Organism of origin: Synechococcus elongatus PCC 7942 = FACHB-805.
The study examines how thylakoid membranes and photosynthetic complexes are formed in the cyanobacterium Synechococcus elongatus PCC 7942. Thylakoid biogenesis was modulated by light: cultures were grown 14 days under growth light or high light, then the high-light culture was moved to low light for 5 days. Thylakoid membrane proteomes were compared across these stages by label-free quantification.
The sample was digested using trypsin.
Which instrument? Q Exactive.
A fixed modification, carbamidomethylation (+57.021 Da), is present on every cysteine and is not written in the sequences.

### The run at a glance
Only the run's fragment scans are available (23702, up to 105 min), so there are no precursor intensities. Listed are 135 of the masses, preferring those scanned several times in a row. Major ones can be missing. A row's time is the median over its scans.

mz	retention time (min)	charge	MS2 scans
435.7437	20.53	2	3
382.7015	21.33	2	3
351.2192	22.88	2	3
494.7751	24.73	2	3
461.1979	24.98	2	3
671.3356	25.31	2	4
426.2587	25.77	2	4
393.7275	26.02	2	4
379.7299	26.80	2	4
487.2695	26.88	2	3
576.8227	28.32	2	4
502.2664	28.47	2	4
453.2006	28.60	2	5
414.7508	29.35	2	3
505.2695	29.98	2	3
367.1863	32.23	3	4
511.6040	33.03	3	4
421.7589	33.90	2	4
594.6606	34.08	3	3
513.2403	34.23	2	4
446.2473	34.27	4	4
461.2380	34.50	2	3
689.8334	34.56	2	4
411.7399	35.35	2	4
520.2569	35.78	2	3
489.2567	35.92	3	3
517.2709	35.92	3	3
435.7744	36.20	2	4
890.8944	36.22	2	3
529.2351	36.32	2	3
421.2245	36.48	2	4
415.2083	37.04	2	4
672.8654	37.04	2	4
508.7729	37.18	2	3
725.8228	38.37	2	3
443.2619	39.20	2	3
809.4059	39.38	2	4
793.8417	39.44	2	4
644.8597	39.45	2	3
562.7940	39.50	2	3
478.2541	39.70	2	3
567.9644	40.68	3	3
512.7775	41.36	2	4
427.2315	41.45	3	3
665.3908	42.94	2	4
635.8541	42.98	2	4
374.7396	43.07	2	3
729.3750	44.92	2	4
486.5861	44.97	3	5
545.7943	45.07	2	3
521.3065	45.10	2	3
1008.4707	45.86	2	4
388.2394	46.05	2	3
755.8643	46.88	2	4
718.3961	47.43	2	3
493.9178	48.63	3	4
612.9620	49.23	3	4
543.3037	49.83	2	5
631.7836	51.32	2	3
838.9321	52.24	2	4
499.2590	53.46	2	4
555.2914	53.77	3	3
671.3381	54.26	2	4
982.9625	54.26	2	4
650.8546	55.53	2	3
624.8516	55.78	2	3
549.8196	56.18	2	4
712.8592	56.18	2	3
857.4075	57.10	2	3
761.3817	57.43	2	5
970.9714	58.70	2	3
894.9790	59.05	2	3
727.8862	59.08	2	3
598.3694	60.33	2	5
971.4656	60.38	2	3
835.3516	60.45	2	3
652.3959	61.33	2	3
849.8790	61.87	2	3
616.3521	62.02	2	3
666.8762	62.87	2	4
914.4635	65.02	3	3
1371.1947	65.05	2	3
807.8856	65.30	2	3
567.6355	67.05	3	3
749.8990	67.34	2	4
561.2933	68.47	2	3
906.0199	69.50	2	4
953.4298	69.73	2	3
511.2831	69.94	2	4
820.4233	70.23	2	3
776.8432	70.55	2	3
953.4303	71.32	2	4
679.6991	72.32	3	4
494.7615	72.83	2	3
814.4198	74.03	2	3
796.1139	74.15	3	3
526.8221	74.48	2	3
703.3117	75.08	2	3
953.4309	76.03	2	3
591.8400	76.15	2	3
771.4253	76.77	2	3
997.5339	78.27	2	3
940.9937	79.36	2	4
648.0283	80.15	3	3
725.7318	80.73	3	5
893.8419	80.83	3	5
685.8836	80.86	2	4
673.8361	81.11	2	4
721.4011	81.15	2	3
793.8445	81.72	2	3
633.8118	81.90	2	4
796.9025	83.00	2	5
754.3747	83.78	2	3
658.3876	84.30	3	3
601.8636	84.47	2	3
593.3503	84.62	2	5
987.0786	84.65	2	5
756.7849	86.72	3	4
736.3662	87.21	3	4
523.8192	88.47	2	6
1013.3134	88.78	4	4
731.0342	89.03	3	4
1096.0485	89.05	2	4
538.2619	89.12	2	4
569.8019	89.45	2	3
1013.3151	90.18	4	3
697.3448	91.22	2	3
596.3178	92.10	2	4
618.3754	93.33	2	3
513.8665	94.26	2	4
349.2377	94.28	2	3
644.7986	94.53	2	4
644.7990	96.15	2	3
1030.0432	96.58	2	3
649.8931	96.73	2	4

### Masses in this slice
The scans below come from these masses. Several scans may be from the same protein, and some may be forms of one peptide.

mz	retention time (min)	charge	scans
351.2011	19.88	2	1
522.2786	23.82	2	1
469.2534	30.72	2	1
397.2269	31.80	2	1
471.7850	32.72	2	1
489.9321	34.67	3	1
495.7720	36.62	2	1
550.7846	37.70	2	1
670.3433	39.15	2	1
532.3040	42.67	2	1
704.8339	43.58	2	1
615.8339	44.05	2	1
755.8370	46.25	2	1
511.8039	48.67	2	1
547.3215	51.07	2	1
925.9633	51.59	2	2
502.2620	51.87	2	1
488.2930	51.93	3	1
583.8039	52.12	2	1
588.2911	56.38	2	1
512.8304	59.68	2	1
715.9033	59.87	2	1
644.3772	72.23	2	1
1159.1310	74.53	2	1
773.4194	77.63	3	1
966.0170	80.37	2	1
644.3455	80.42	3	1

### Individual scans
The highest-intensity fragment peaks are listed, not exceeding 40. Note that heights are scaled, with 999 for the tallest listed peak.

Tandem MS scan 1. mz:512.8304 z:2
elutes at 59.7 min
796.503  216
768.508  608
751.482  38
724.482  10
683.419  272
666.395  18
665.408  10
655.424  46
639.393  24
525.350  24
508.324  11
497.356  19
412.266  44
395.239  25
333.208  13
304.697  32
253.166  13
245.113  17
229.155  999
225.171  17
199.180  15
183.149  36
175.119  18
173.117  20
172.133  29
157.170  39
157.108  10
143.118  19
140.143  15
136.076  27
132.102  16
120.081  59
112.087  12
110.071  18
Plausible peptides:
- RLAAITGLPL: high, 99%
From: Adenylate kinase (Synpcc7942_1634, Q31MQ5)
Peak identities:
mz,ion
112.087,Imm-R-17
132.102,y1
229.155,y2
253.166,b2-17
304.697,b6-18^2
333.208,b7-18^2
395.239,b4-17
412.266,b4
497.356,a5
508.324,b5-17
525.350,b5
655.424,a7
665.408,b7-18
666.395,b7-17
683.419,b7
768.508,a8
796.503,b8

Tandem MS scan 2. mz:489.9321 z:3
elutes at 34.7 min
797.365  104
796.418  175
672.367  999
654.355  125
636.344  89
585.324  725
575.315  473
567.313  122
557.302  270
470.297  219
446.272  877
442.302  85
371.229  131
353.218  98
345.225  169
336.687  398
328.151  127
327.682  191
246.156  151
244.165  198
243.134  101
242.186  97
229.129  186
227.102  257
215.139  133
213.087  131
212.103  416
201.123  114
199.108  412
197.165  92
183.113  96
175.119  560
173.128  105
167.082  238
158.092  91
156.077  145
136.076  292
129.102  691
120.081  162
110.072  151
Plausible peptides:
- KLEVDPNPETVAR: high, 99%
From: Thioredoxin (Synpcc7942_1793, Q31M96)
Peak identities:
mz,ion
158.092,y1-17
173.128,int TV-28
175.119,y1
183.113,int TV-18
199.108,int PE-28
201.123,int TV
212.103,int PN
213.087,int DP
215.139,int LE-28
227.102,int PE
229.129,y2-17
242.186,b2
243.134,int LE
246.156,y2
327.682,y6-18^2
328.151,int PET
336.687,y6^2
345.225,y3
353.218,b3-18
371.229,b3
442.302,a4
446.272,y4
470.297,b4
557.302,y5-18
567.313,b5-18
575.315,y5
585.324,b5
654.355,y6-18
672.367,y6
796.418,b7

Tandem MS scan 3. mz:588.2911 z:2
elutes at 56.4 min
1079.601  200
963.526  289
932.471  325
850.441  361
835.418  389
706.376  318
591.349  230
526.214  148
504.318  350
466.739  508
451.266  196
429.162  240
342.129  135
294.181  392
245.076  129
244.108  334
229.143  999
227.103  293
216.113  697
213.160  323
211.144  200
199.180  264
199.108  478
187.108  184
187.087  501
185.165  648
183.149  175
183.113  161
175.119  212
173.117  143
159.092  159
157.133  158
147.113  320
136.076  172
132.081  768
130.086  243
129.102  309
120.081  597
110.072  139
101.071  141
Plausible peptides:
- GWPEDSPLFK: high, 99%
From: Adenylate kinase (Synpcc7942_1634, Q31MQ5)
Peak identities:
mz,ion
120.081,Imm-F
129.102,y1-18
130.086,y1-17
147.113,y1
159.092,Imm-W
216.113,a2
244.108,b2
294.181,y2
342.129,int PED
429.162,int PEDS
466.739,y8^2
504.318,y4
526.214,int PEDSP
591.349,y5
706.376,y6
835.418,y7
932.471,y8

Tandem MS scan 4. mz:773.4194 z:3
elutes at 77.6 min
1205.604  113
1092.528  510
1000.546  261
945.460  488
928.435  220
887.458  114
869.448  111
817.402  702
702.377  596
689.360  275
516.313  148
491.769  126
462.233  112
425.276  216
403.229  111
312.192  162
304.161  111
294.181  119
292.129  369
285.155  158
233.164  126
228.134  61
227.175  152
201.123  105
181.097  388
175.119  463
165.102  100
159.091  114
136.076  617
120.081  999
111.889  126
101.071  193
Plausible peptides:
- YQVQGIPTLLLFQN(+0.98)GELVER: high, 99%
From: Thioredoxin (Synpcc7942_1793, Q31M96)
Peak identities:
mz,ion
101.071,Imm-Q
120.081,Imm-F
136.076,Imm-Y
175.119,y1
227.175,int LL
228.134,int QV
285.155,int VQG
292.129,b2
294.181,int IPT-18
304.161,y2
312.192,int IPT
403.229,y3
425.276,int IPTL
516.313,y4
689.360,b6
702.377,y6
817.402,y7
869.448,b8-18
887.458,b8
928.435,y8-17
945.460,y8
1000.546,b9
1092.528,y9
1205.604,y10

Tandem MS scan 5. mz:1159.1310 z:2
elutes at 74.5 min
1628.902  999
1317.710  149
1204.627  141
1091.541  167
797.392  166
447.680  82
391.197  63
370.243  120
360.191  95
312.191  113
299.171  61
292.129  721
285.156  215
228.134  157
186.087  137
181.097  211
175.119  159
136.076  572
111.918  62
Relative to scan 4, the neutral mass is about 0.99 Da lighter. Shared peaks include that scan's b2 and y1. Shifted by that mass: that scan's y9 to 1091.541, y10 to 1204.627.
Plausible peptides:
- YQVQGIPTLLLFQNGELVER: fairly high, 90%
From: Thioredoxin (Synpcc7942_1793, Q31M96)
Peak identities:
mz,ion
136.076,Imm-Y
175.119,y1
186.087,int QG
228.134,int QV
285.156,int VQG
292.129,b2
299.171,int QGI
312.191,int IPT
391.197,b3
1091.541,y9
1204.627,y10
1317.710,y11
1628.902,y14

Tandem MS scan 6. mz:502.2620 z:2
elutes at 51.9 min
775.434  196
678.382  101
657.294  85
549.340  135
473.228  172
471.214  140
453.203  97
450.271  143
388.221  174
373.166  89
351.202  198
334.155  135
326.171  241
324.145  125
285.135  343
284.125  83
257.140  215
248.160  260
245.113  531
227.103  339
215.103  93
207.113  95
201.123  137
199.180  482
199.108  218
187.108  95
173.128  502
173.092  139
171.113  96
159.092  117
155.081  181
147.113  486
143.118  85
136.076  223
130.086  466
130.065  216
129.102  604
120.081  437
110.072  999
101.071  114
Plausible peptides:
- HFWWVTK: high, 99%
From: Adenylate kinase (Synpcc7942_1634, Q31MQ5)
Peak identities:
mz,ion
110.072,Imm-H
120.081,Imm-F
129.102,y1-18
130.086,y1-17
147.113,y1
159.092,Imm-W
248.160,y2
257.140,a2
285.135,b2
453.203,b3-18
471.214,b3
657.294,b4

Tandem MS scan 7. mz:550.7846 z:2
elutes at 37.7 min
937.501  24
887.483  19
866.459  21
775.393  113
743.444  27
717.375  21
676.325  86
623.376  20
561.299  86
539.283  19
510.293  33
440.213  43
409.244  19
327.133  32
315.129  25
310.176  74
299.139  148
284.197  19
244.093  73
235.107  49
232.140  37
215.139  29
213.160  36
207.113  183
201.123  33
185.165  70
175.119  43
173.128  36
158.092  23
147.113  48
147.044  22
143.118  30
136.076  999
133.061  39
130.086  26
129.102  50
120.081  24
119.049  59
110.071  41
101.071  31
Plausible peptides:
- YADQLTVYK: high, 98%
From: Thioredoxin (Synpcc7942_1793, Q31M96)
Peak identities:
mz,ion
101.071,Imm-Q
129.102,y1-18
130.086,y1-17
136.076,Imm-Y
147.113,y1
173.128,int TV-28
201.123,int TV
207.113,a2
215.139,int LT
235.107,b2
244.093,int DQ
310.176,y2
315.129,int ADQ
409.244,y3
510.293,y4
623.376,y5
866.459,y7
937.501,y8

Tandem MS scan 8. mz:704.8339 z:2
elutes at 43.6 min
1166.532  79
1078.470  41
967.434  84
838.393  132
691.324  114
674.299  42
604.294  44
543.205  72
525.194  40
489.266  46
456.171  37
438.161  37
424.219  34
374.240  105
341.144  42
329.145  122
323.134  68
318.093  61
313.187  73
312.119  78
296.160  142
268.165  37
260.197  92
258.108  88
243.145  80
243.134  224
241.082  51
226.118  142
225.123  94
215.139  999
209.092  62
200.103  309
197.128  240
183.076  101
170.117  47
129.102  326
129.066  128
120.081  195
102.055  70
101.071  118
Plausible peptides:
- EIAQEFSDDNKI: high, 99%
From: Adenylate kinase (Synpcc7942_1634, Q31MQ5)
Peak identities:
mz,ion
101.071,Imm-Q
102.055,a1
120.081,Imm-F
200.103,int AQ
215.139,a2
225.123,b2-18
243.134,b2
243.145,int NK
258.108,int QE
260.197,y2
296.160,b3-18
313.187,int IAQ
318.093,int SDD
329.145,int AQE
374.240,y3
424.219,b4-18
489.266,y4
604.294,y5
674.299,y6-17
691.324,y6
838.393,y7
967.434,y8
1078.470,y9-17
1166.532,y10

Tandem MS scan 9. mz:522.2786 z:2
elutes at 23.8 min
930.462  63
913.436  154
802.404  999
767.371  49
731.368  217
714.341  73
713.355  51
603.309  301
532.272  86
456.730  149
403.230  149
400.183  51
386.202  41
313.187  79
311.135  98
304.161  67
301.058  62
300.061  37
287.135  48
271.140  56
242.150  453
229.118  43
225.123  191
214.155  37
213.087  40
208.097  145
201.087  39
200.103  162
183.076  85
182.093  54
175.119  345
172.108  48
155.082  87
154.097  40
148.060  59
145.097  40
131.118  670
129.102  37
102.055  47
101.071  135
Plausible peptides:
- LQAQAEVER: high, 99%
From: Membrane protease subunit (Synpcc7942_2141, Q31L98)
Peak identities:
mz,ion
101.071,Imm-Q
102.055,Imm-E
172.108,int QA-28
175.119,y1
183.076,int AE-18
200.103,int QA
201.087,int AE
214.155,a2
225.123,b2-17
229.118,int EV
242.150,b2
271.140,int AQA
287.135,y2-17
304.161,y2
313.187,b3
386.202,y3-17
400.183,int AQAE
403.230,y3
456.730,y8-18^2
532.272,y4
603.309,y5
713.355,y6-18
714.341,y6-17
731.368,y6
802.404,y7
913.436,y8-17
930.462,y8

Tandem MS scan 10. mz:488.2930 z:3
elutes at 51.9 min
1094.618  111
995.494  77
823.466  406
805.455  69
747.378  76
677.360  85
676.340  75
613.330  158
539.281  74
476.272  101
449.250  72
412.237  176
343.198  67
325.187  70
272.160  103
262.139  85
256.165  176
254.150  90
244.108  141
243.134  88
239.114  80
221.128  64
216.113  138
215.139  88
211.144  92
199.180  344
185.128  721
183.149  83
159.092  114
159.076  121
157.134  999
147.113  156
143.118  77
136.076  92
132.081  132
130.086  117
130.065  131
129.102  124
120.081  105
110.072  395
Plausible peptides:
- LAAITGLPLHTLDK: high, 99%
From: Adenylate kinase (Synpcc7942_1634, Q31MQ5)
Peak identities:
mz,ion
110.072,Imm-H
129.102,y1-18
130.086,y1-17
147.113,y1
157.134,a2
159.076,int TG
183.149,int LP-28
185.128,b2
211.144,int LP
215.139,int IT
239.114,int HT
254.150,int ITG-18
256.165,b3
262.139,y2
272.160,int ITG
343.198,int AITG
412.237,y7^2
449.250,int PLHT
476.272,y4
613.330,y5
677.360,int PLHTLD
805.455,y7-18
823.466,y7
1094.618,y10

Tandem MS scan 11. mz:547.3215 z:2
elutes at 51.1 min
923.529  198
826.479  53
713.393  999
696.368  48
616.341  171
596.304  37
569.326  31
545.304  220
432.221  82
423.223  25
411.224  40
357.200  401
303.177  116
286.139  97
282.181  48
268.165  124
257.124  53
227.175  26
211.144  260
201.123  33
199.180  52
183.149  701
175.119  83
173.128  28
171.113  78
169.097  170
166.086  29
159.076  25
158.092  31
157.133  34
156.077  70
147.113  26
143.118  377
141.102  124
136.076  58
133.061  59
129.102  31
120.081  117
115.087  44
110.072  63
Plausible peptides:
- GIPLPALEAGR: high, 99%
From: Membrane protease subunit (Synpcc7942_2141, Q31L98)
Peak identities:
mz,ion
141.102,int PA-28
143.118,a2
158.092,y1-17
169.097,int PA
171.113,b2
175.119,y1
183.149,int IP-28
211.144,int IP
268.165,b3
282.181,int LPA
303.177,y3
357.200,y7^2
411.224,int PALE
432.221,y4
545.304,y5
616.341,y6
696.368,y7-17
713.393,y7
826.479,y8
923.529,y9

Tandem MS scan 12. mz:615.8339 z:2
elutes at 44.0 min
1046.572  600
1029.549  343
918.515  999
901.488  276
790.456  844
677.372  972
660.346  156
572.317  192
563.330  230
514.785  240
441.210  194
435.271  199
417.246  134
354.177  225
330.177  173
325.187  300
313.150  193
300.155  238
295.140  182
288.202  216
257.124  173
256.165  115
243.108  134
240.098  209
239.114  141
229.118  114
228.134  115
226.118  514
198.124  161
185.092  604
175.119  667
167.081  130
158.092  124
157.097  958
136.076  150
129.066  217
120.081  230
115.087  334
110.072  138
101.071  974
Plausible peptides:
- SPQQINQFLR: high, 99%
From: Adenylate kinase (Synpcc7942_1634, Q31MQ5)
Peak identities:
mz,ion
101.071,Imm-Q
120.081,Imm-F
157.097,a2
158.092,y1-17
167.081,b2-18
175.119,y1
185.092,b2
198.124,int PQ-28
226.118,int PQ
228.134,int IN
243.108,int NQ
257.124,int QQ
288.202,y2
295.140,b3-18
313.150,b3
354.177,int PQQ
435.271,y3
441.210,b4
563.330,y4
572.317,y9^2
660.346,y5-17
677.372,y5
790.456,y6
901.488,y7-17
918.515,y7
1029.549,y8-17
1046.572,y8

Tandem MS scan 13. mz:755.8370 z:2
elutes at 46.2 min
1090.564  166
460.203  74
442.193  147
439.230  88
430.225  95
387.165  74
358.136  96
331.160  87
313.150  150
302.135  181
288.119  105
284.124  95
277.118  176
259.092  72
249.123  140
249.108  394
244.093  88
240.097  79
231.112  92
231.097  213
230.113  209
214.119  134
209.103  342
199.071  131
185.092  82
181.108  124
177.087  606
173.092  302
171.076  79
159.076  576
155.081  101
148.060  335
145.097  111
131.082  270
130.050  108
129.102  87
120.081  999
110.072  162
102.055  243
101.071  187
Plausible peptides:
- SAATELNDQQFESA: fairly high, 90%
From: Thioredoxin (Synpcc7942_1793, Q31M96)
Peak identities:
mz,ion
101.071,Imm-Q
102.055,Imm-E
120.081,Imm-F
131.082,a2
145.097,int AT-28
155.081,int AT-18
159.076,b2
173.092,int AT
177.087,y2
230.113,b3
231.097,int TE
244.093,int DQ
249.123,int FE-28
277.118,int FE
284.124,int ATE-18
288.119,y3-18
302.135,int ATE
313.150,b4-18
331.160,b4
358.136,int NDQ
442.193,b5-18
460.203,b5

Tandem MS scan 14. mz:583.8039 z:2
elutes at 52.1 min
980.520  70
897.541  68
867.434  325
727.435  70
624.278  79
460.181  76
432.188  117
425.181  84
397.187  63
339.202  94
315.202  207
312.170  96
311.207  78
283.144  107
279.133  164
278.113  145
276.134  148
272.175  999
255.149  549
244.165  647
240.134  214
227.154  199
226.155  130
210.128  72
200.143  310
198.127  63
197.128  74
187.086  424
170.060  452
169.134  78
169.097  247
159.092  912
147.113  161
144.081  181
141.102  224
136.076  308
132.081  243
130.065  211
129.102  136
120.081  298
Plausible peptides:
- WIGGYFQAPK: high, 99%
From: Adenylate kinase (Synpcc7942_1634, Q31MQ5)
Peak identities:
mz,ion
120.081,Imm-F
129.102,y1-18
136.076,Imm-Y
141.102,int AP-28
147.113,y1
159.092,Imm-W
169.097,int AP
226.155,y2-18
244.165,y2
272.175,a2
276.134,int FQ
278.113,int GGY
315.202,y3
425.181,int GGYF
867.434,y8
980.520,y9

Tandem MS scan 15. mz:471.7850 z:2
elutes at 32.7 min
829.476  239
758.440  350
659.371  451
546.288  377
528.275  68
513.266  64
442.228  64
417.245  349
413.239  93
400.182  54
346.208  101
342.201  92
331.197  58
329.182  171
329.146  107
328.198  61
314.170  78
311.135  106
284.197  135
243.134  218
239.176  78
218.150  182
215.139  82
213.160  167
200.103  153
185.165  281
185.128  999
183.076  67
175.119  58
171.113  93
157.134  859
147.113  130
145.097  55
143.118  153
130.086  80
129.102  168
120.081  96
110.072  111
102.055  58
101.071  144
Plausible peptides:
- IAVLEAQAK: high, 99%
From: Membrane protease subunit (Synpcc7942_2141, Q31L98)
Peak identities:
mz,ion
101.071,Imm-Q
102.055,Imm-E
129.102,y1-18
130.086,y1-17
143.118,int AV-28
147.113,y1
157.134,a2
171.113,int AV
185.128,b2
185.165,int VL-28
200.103,int AQ
213.160,int VL
215.139,int LE-28
218.150,y2
243.134,int LE
284.197,b3
311.135,int EAQ-18
314.170,int LEA
328.198,y3-18
329.146,int EAQ
329.182,y3-17
342.201,int VLE
346.208,y3
400.182,int EAQA
413.239,int AVLE
417.245,y4
442.228,int LEAQ
528.275,y5-18
546.288,y5
659.371,y6
758.440,y7
829.476,y8

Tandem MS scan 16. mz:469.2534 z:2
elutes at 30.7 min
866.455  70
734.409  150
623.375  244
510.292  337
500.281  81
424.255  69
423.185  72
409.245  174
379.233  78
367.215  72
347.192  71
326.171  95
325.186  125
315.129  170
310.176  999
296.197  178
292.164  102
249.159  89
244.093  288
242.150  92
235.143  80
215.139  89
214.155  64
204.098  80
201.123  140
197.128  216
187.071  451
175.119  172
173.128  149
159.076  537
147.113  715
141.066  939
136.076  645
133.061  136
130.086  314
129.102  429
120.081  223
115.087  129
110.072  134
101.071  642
Against scan 7, the neutral mass is about 163.06 Da lighter. Recurring here: that scan's y1, y2, y3, y4, y5 and y7.
Plausible peptides:
- ADQLTVYK: high, 99%
From: Thioredoxin (Synpcc7942_1793, Q31M96)
Peak identities:
mz,ion
101.071,Imm-Q
129.102,y1-18
130.086,y1-17
136.076,Imm-Y
147.113,y1
159.076,a2
173.128,int TV-28
187.071,b2
197.128,int LT-18
201.123,int TV
214.155,int QL-28
215.139,int LT
242.150,int QL
244.093,int DQ
292.164,y2-18
310.176,y2
315.129,b3
367.215,y6-18^2
409.245,y3
510.292,y4
623.375,y5
734.409,y6-17
866.455,y7

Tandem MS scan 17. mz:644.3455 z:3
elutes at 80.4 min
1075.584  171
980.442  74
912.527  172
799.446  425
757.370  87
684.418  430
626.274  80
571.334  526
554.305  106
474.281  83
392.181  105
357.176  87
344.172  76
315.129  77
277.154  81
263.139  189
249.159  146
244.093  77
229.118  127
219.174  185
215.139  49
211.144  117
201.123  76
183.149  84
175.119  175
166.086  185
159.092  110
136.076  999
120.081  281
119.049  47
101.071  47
Plausible peptides:
- LDQADTLVYIDLPLWR: high, 99%
From: Adenylate kinase (Synpcc7942_1634, Q31MQ5)
Peak identities:
mz,ion
101.071,Imm-Q
136.076,Imm-Y
159.092,Imm-W
175.119,y1
183.149,int LP-28
201.123,a2
211.144,int LP
215.139,int TL
229.118,b2
244.093,int DQ
249.159,int YI-28
263.139,int VY
277.154,int YI
315.129,int DQA
344.172,y2-17
357.176,b3
392.181,int YID
474.281,y3
554.305,y4-17
571.334,y4
626.274,b6-18
684.418,y5
757.370,b7
799.446,y6
912.527,y7
1075.584,y8

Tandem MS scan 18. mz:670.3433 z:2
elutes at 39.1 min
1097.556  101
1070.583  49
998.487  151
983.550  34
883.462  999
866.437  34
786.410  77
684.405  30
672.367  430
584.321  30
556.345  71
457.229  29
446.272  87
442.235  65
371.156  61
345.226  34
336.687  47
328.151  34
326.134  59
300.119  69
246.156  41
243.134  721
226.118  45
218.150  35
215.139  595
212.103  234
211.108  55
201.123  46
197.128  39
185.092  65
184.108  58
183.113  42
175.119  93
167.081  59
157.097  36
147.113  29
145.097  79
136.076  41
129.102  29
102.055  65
Relative to scan 2, this peptide measures about 128.10 Da lighter. The peaks in common include scan 2's y1, y2, y3, y4, y6 and y6^2. Moved by the same mass: scan 2's b3 to 243.134 (b2 here), b5 to 457.229 (b4 here).
Plausible peptides:
- LEVDPNPETVAR: fairly high, 90%
From: Thioredoxin (Synpcc7942_1793, Q31M96)
Peak identities:
mz,ion
102.055,Imm-E
175.119,y1
183.113,int TV-18
184.108,int PN-28
201.123,int TV
212.103,int PN
215.139,a2
243.134,b2
246.156,y2
328.151,int PET
336.687,y6^2
345.226,y3
442.235,y8^2
446.272,y4
457.229,b4
672.367,y6
786.410,y7
866.437,y8-17
883.462,y8
998.487,y9
1097.556,y10
Probable co-eluting peptide: TAPSDALQGPALAK, 2+, precursor 670.37. Ions: y1 147.113, y2 218.150, y6 556.345, y7 684.405, y10 983.550, y11 1070.583

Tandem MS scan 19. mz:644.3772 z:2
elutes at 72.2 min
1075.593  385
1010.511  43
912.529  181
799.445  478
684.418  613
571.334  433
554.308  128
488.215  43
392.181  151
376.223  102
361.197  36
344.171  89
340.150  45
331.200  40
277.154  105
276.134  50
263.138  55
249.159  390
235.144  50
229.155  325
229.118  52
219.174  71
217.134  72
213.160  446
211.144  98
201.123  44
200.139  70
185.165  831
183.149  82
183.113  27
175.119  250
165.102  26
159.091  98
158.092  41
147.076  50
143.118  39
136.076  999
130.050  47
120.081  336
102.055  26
Relative to scan 17, this peptide measures about 643.27 Da lighter. The peaks in common include that scan's y1, y4, y5, y6, y7 and y8.
Plausible peptides:
- LVYIDLPLWR: high, 99%
From: Adenylate kinase (Synpcc7942_1634, Q31MQ5)
Peak identities:
mz,ion
136.076,Imm-Y
158.092,y1-17
159.091,Imm-W
175.119,y1
183.149,int LP-28
185.165,a2
201.123,int ID-28
211.144,int LP
213.160,b2
229.118,int ID
235.144,int VY-28
249.159,int YI-28
263.138,int VY
277.154,int YI
344.171,y2-17
361.197,y2
376.223,b3
392.181,int YID
554.308,y4-17
571.334,y4
684.418,y5
799.445,y6
912.529,y7
1075.593,y8

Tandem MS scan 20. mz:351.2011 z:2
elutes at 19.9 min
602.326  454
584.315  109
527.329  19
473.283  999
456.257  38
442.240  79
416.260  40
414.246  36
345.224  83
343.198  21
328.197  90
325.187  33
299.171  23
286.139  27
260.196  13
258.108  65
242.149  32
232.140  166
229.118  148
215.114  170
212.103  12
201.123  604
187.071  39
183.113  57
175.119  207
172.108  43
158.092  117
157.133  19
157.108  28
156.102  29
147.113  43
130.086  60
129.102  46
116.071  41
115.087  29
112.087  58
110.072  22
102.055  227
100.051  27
Plausible peptides:
- VEGAIGR: high, 99%
From: Thioredoxin (Synpcc7942_1793, Q31M96)
Peak identities:
mz,ion
102.055,Imm-E
112.087,Imm-R-17
157.108,y1-18
158.092,y1-17
175.119,y1
187.071,int EG
201.123,a2
215.114,y2-17
229.118,b2
232.140,y2
242.149,int GAI
258.108,int EGA
286.139,b3
299.171,int GAIG
328.197,y3-17
345.224,y3
416.260,y4
456.257,y5-17
473.283,y5
584.315,y6-18
602.326,y6

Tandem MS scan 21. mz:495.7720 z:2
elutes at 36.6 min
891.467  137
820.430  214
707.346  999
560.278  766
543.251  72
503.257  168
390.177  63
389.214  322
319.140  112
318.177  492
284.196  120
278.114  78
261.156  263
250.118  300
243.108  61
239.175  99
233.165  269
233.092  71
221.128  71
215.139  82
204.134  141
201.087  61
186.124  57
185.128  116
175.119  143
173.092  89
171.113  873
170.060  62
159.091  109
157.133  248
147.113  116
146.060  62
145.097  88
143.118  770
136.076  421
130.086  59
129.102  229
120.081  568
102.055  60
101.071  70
Plausible peptides:
- VAIFGNAGGGK: high, 99%
From: Adenylate kinase (Synpcc7942_1634, Q31MQ5)
Peak identities:
mz,ion
120.081,Imm-F
129.102,y1-18
130.086,y1-17
143.118,a2
147.113,y1
157.133,int AI-28
171.113,b2
185.128,int AI
186.124,y2-18
204.134,y2
243.108,int GNA
261.156,y3
284.196,b3
318.177,y4
319.140,int FGN
389.214,y5
390.177,int FGNA
503.257,y6
543.251,y7-17
560.278,y7
707.346,y8
820.430,y9
891.467,y10

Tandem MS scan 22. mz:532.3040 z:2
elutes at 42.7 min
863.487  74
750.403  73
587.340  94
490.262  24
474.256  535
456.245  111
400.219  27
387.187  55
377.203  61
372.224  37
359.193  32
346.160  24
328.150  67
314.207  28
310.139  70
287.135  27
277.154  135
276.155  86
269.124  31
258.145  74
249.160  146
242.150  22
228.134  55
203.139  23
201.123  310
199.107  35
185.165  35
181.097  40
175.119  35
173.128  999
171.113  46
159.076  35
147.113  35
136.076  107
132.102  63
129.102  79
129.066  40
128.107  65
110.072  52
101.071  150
Plausible peptides:
- TVIYIPTEK: high, 99%
From: Membrane protease subunit (Synpcc7942_2141, Q31L98)
Peak identities:
mz,ion
129.102,y1-18
136.076,Imm-Y
147.113,y1
171.113,int PT-28
173.128,a2
181.097,int PT-18
199.107,int PT
201.123,b2
249.160,int IY-28
258.145,y2-18
276.155,y2
277.154,int IY
310.139,int PTE-18
314.207,b3
328.150,int PTE
359.193,y3-18
377.203,y3
456.245,y4-18
474.256,y4
587.340,y5
750.403,y6
863.487,y7

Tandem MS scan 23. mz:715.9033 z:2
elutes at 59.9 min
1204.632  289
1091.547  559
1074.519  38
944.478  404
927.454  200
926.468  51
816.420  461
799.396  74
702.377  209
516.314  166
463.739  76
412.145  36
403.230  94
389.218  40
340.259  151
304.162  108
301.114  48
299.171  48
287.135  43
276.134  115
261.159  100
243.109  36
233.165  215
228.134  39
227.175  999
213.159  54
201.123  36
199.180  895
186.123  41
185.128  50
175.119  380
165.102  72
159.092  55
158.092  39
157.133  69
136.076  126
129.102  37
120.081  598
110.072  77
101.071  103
Relative to scan 5, the neutral mass is about 886.46 Da lighter. Recurring here: scan 5's y1, y9 and y10.
Plausible peptides:
- LLLFQNGELVER: high, 99%
From: Thioredoxin (Synpcc7942_1793, Q31M96)
Peak identities:
mz,ion
101.071,Imm-Q
120.081,Imm-F
158.092,y1-17
175.119,y1
199.180,a2
213.159,int LV
227.175,b2
233.165,int LF-28
243.109,int QN
261.159,int LF
276.134,int FQ
287.135,y2-17
301.114,int NGE
304.162,y2
340.259,b3
389.218,int LFQ
403.230,y3
463.739,y8-18^2
516.314,y4
702.377,y6
799.396,y7-17
816.420,y7
926.468,y8-18
927.454,y8-17
944.478,y8
1074.519,y9-17
1091.547,y9
1204.632,y10

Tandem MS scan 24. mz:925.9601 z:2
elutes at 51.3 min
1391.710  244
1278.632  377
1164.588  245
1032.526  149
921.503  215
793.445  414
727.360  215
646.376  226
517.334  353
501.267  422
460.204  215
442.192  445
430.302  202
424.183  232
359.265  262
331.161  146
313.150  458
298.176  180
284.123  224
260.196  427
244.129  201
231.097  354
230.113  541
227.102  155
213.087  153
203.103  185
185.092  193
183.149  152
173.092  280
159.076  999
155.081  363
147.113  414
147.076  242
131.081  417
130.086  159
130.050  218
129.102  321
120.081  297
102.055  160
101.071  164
Compared with scan 13, the neutral mass is about 340.25 Da heavier. The peaks in common include that scan's b2, b3, b4 and b5. Shifted by that mass: scan 13's y2 to 517.334 (y5 here).
Plausible peptides:
- SAATELNDQQFESAVLK: high, 99%
From: Thioredoxin (Synpcc7942_1793, Q31M96)
Peak identities:
mz,ion
101.071,Imm-Q
102.055,Imm-E
120.081,Imm-F
129.102,y1-18
130.086,y1-17
131.081,a2
147.113,y1
155.081,int AT-18
159.076,b2
173.092,int AT
203.103,int TE-28
213.087,int TE-18
230.113,b3
231.097,int TE
244.129,int AAT
260.196,y2
313.150,b4-18
331.161,b4
359.265,y3
430.302,y4
442.192,b5-18
460.204,b5
517.334,y5
646.376,y6
793.445,y7
921.503,y8
1032.526,y9-17
1164.588,y10
1278.632,y11
1391.710,y12

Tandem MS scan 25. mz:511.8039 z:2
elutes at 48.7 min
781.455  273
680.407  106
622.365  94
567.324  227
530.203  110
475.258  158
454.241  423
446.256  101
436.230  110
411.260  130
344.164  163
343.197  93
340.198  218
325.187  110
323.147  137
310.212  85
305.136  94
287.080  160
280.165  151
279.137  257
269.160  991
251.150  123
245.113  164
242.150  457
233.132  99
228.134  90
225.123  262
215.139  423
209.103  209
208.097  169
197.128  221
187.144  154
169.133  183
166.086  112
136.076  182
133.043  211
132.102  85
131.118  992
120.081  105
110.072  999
Plausible peptides:
- IQTLINAHL: high, 99%
From: Thioredoxin (Synpcc7942_1793, Q31M96)
Peak identities:
mz,ion
110.072,Imm-H
132.102,y1
187.144,int TL-28
197.128,int TL-18
209.103,int AH
215.139,int TL
225.123,b2-17
228.134,int IN
242.150,b2
251.150,y2-18
269.160,y2
323.147,int NAH
325.187,b3-18
340.198,y3
343.197,b3
436.230,y4-18
446.256,b8^2
454.241,y4
567.324,y5
680.407,y6
781.455,y7

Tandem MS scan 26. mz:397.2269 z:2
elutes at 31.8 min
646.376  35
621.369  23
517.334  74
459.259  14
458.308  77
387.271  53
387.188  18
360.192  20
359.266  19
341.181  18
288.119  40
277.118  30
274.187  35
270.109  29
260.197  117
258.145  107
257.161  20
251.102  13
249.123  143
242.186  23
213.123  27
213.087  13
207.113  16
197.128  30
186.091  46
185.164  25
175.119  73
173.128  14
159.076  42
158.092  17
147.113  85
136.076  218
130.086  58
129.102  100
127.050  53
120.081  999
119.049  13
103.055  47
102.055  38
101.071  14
Compared with scan 24, the neutral mass is about 1057.47 Da lighter. Shared peaks include that scan's y1, y2, y3, y5 and y6.
Plausible peptides:
- FESAVLK: high, 98%
From: Thioredoxin (Synpcc7942_1793, Q31M96)
Peak identities:
mz,ion
102.055,Imm-E
120.081,Imm-F
129.102,y1-18
130.086,y1-17
147.113,y1
159.076,int SA
242.186,y2-18
249.123,a2
258.145,int SAV
260.197,y2
270.109,int ESA-18
277.118,b2
288.119,int ESA
359.266,y3
387.188,int ESAV
517.334,y5
646.376,y6

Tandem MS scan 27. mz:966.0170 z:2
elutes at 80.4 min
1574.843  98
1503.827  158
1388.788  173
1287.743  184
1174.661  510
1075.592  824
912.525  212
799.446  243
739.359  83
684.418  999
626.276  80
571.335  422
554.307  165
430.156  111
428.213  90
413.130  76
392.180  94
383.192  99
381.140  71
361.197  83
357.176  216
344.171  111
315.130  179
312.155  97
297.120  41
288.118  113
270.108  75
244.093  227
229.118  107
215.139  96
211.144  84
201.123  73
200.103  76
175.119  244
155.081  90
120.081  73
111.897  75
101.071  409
The same neutral mass as scan 17, at another charge and at about the same time. Shared peaks include scan 17's b2, b3, y1, y4, y5, y6, y7 and y8.
Plausible peptides:
- LDQADTLVYIDLPLWR: high, 99%
From: Adenylate kinase (Synpcc7942_1634, Q31MQ5)
Peak identities:
mz,ion
101.071,Imm-Q
175.119,y1
200.103,int QA
201.123,a2
211.144,int LP
215.139,int TL
229.118,b2
244.093,int DQ
270.108,int ADT-18
288.118,int ADT
315.130,int DQA
344.171,y2-17
357.176,b3
361.197,y2
392.180,int YID
428.213,b4
430.156,int DQAD
554.307,y4-17
571.335,y4
626.276,b6-18
684.418,y5
739.359,b7-18
799.446,y6
912.525,y7
1075.592,y8
1174.661,y9
1287.743,y10
1388.788,y11
1503.827,y12
1574.843,y13

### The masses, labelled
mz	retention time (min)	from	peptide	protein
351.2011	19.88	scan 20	VEGAIGR	Thioredoxin (Q31M96)
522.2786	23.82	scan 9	LQAQAEVER	Membrane protease subunit (Q31L98)
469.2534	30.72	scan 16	ADQLTVYK	Thioredoxin (Q31M96)
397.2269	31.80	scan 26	FESAVLK	Thioredoxin (Q31M96)
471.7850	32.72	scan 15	IAVLEAQAK	Membrane protease subunit (Q31L98)
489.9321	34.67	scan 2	KLEVDPNPETVAR	Thioredoxin (Q31M96)
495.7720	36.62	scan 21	VAIFGNAGGGK	Adenylate kinase (Q31MQ5)
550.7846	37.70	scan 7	YADQLTVYK	Thioredoxin (Q31M96)
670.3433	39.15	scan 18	LEVDPNPETVAR	Thioredoxin (Q31M96)
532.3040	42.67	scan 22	TVIYIPTEK	Membrane protease subunit (Q31L98)
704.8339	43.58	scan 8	EIAQEFSDDNKI	Adenylate kinase (Q31MQ5)
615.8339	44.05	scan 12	SPQQINQFLR	Adenylate kinase (Q31MQ5)
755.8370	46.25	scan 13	SAATELNDQQFESA	Thioredoxin (Q31M96)
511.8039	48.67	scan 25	IQTLINAHL	Thioredoxin (Q31M96)
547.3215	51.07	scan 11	GIPLPALEAGR	Membrane protease subunit (Q31L98)
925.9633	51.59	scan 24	SAATELNDQQFESAVLK	Thioredoxin (Q31M96)
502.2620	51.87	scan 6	HFWWVTK	Adenylate kinase (Q31MQ5)
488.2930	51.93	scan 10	LAAITGLPLHTLDK	Adenylate kinase (Q31MQ5)
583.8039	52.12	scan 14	WIGGYFQAPK	Adenylate kinase (Q31MQ5)
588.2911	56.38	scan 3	GWPEDSPLFK	Adenylate kinase (Q31MQ5)
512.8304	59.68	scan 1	RLAAITGLPL	Adenylate kinase (Q31MQ5)
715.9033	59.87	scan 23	LLLFQNGELVER	Thioredoxin (Q31M96)
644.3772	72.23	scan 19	LVYIDLPLWR	Adenylate kinase (Q31MQ5)
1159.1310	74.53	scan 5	YQVQGIPTLLLFQNGELVER	Thioredoxin (Q31M96)
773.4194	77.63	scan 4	YQVQGIPTLLLFQN(+0.98)GELVER	Thioredoxin (Q31M96)
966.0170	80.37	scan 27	LDQADTLVYIDLPLWR	Adenylate kinase (Q31MQ5)
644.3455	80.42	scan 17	LDQADTLVYIDLPLWR	Adenylate kinase (Q31MQ5)

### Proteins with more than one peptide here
- Scans 1, 3, 6, 8, 10, 12, 14, 17, 19, 21 and 27: 10 peptides of Adenylate kinase (Synpcc7942_1634, Q31MQ5). These scans cover residues 4-14, 20-34, 77-99, 101-120 and 158-179 of its 179 residues.
- Scans 2, 4, 5, 7, 13, 16, 18, 20, 23, 24, 25 and 26: 11 peptides of Thioredoxin (Synpcc7942_1793, Q31M96). These scans cover residues 2-18, 49-96 and 99-107 of its 107 residues.
- Scans 9, 11, 15 and 22: 4 peptides of Membrane protease subunit (Synpcc7942_2141, Q31L98). These scans cover residues 55-63, 69-77 and 117-136 of its 154 residues.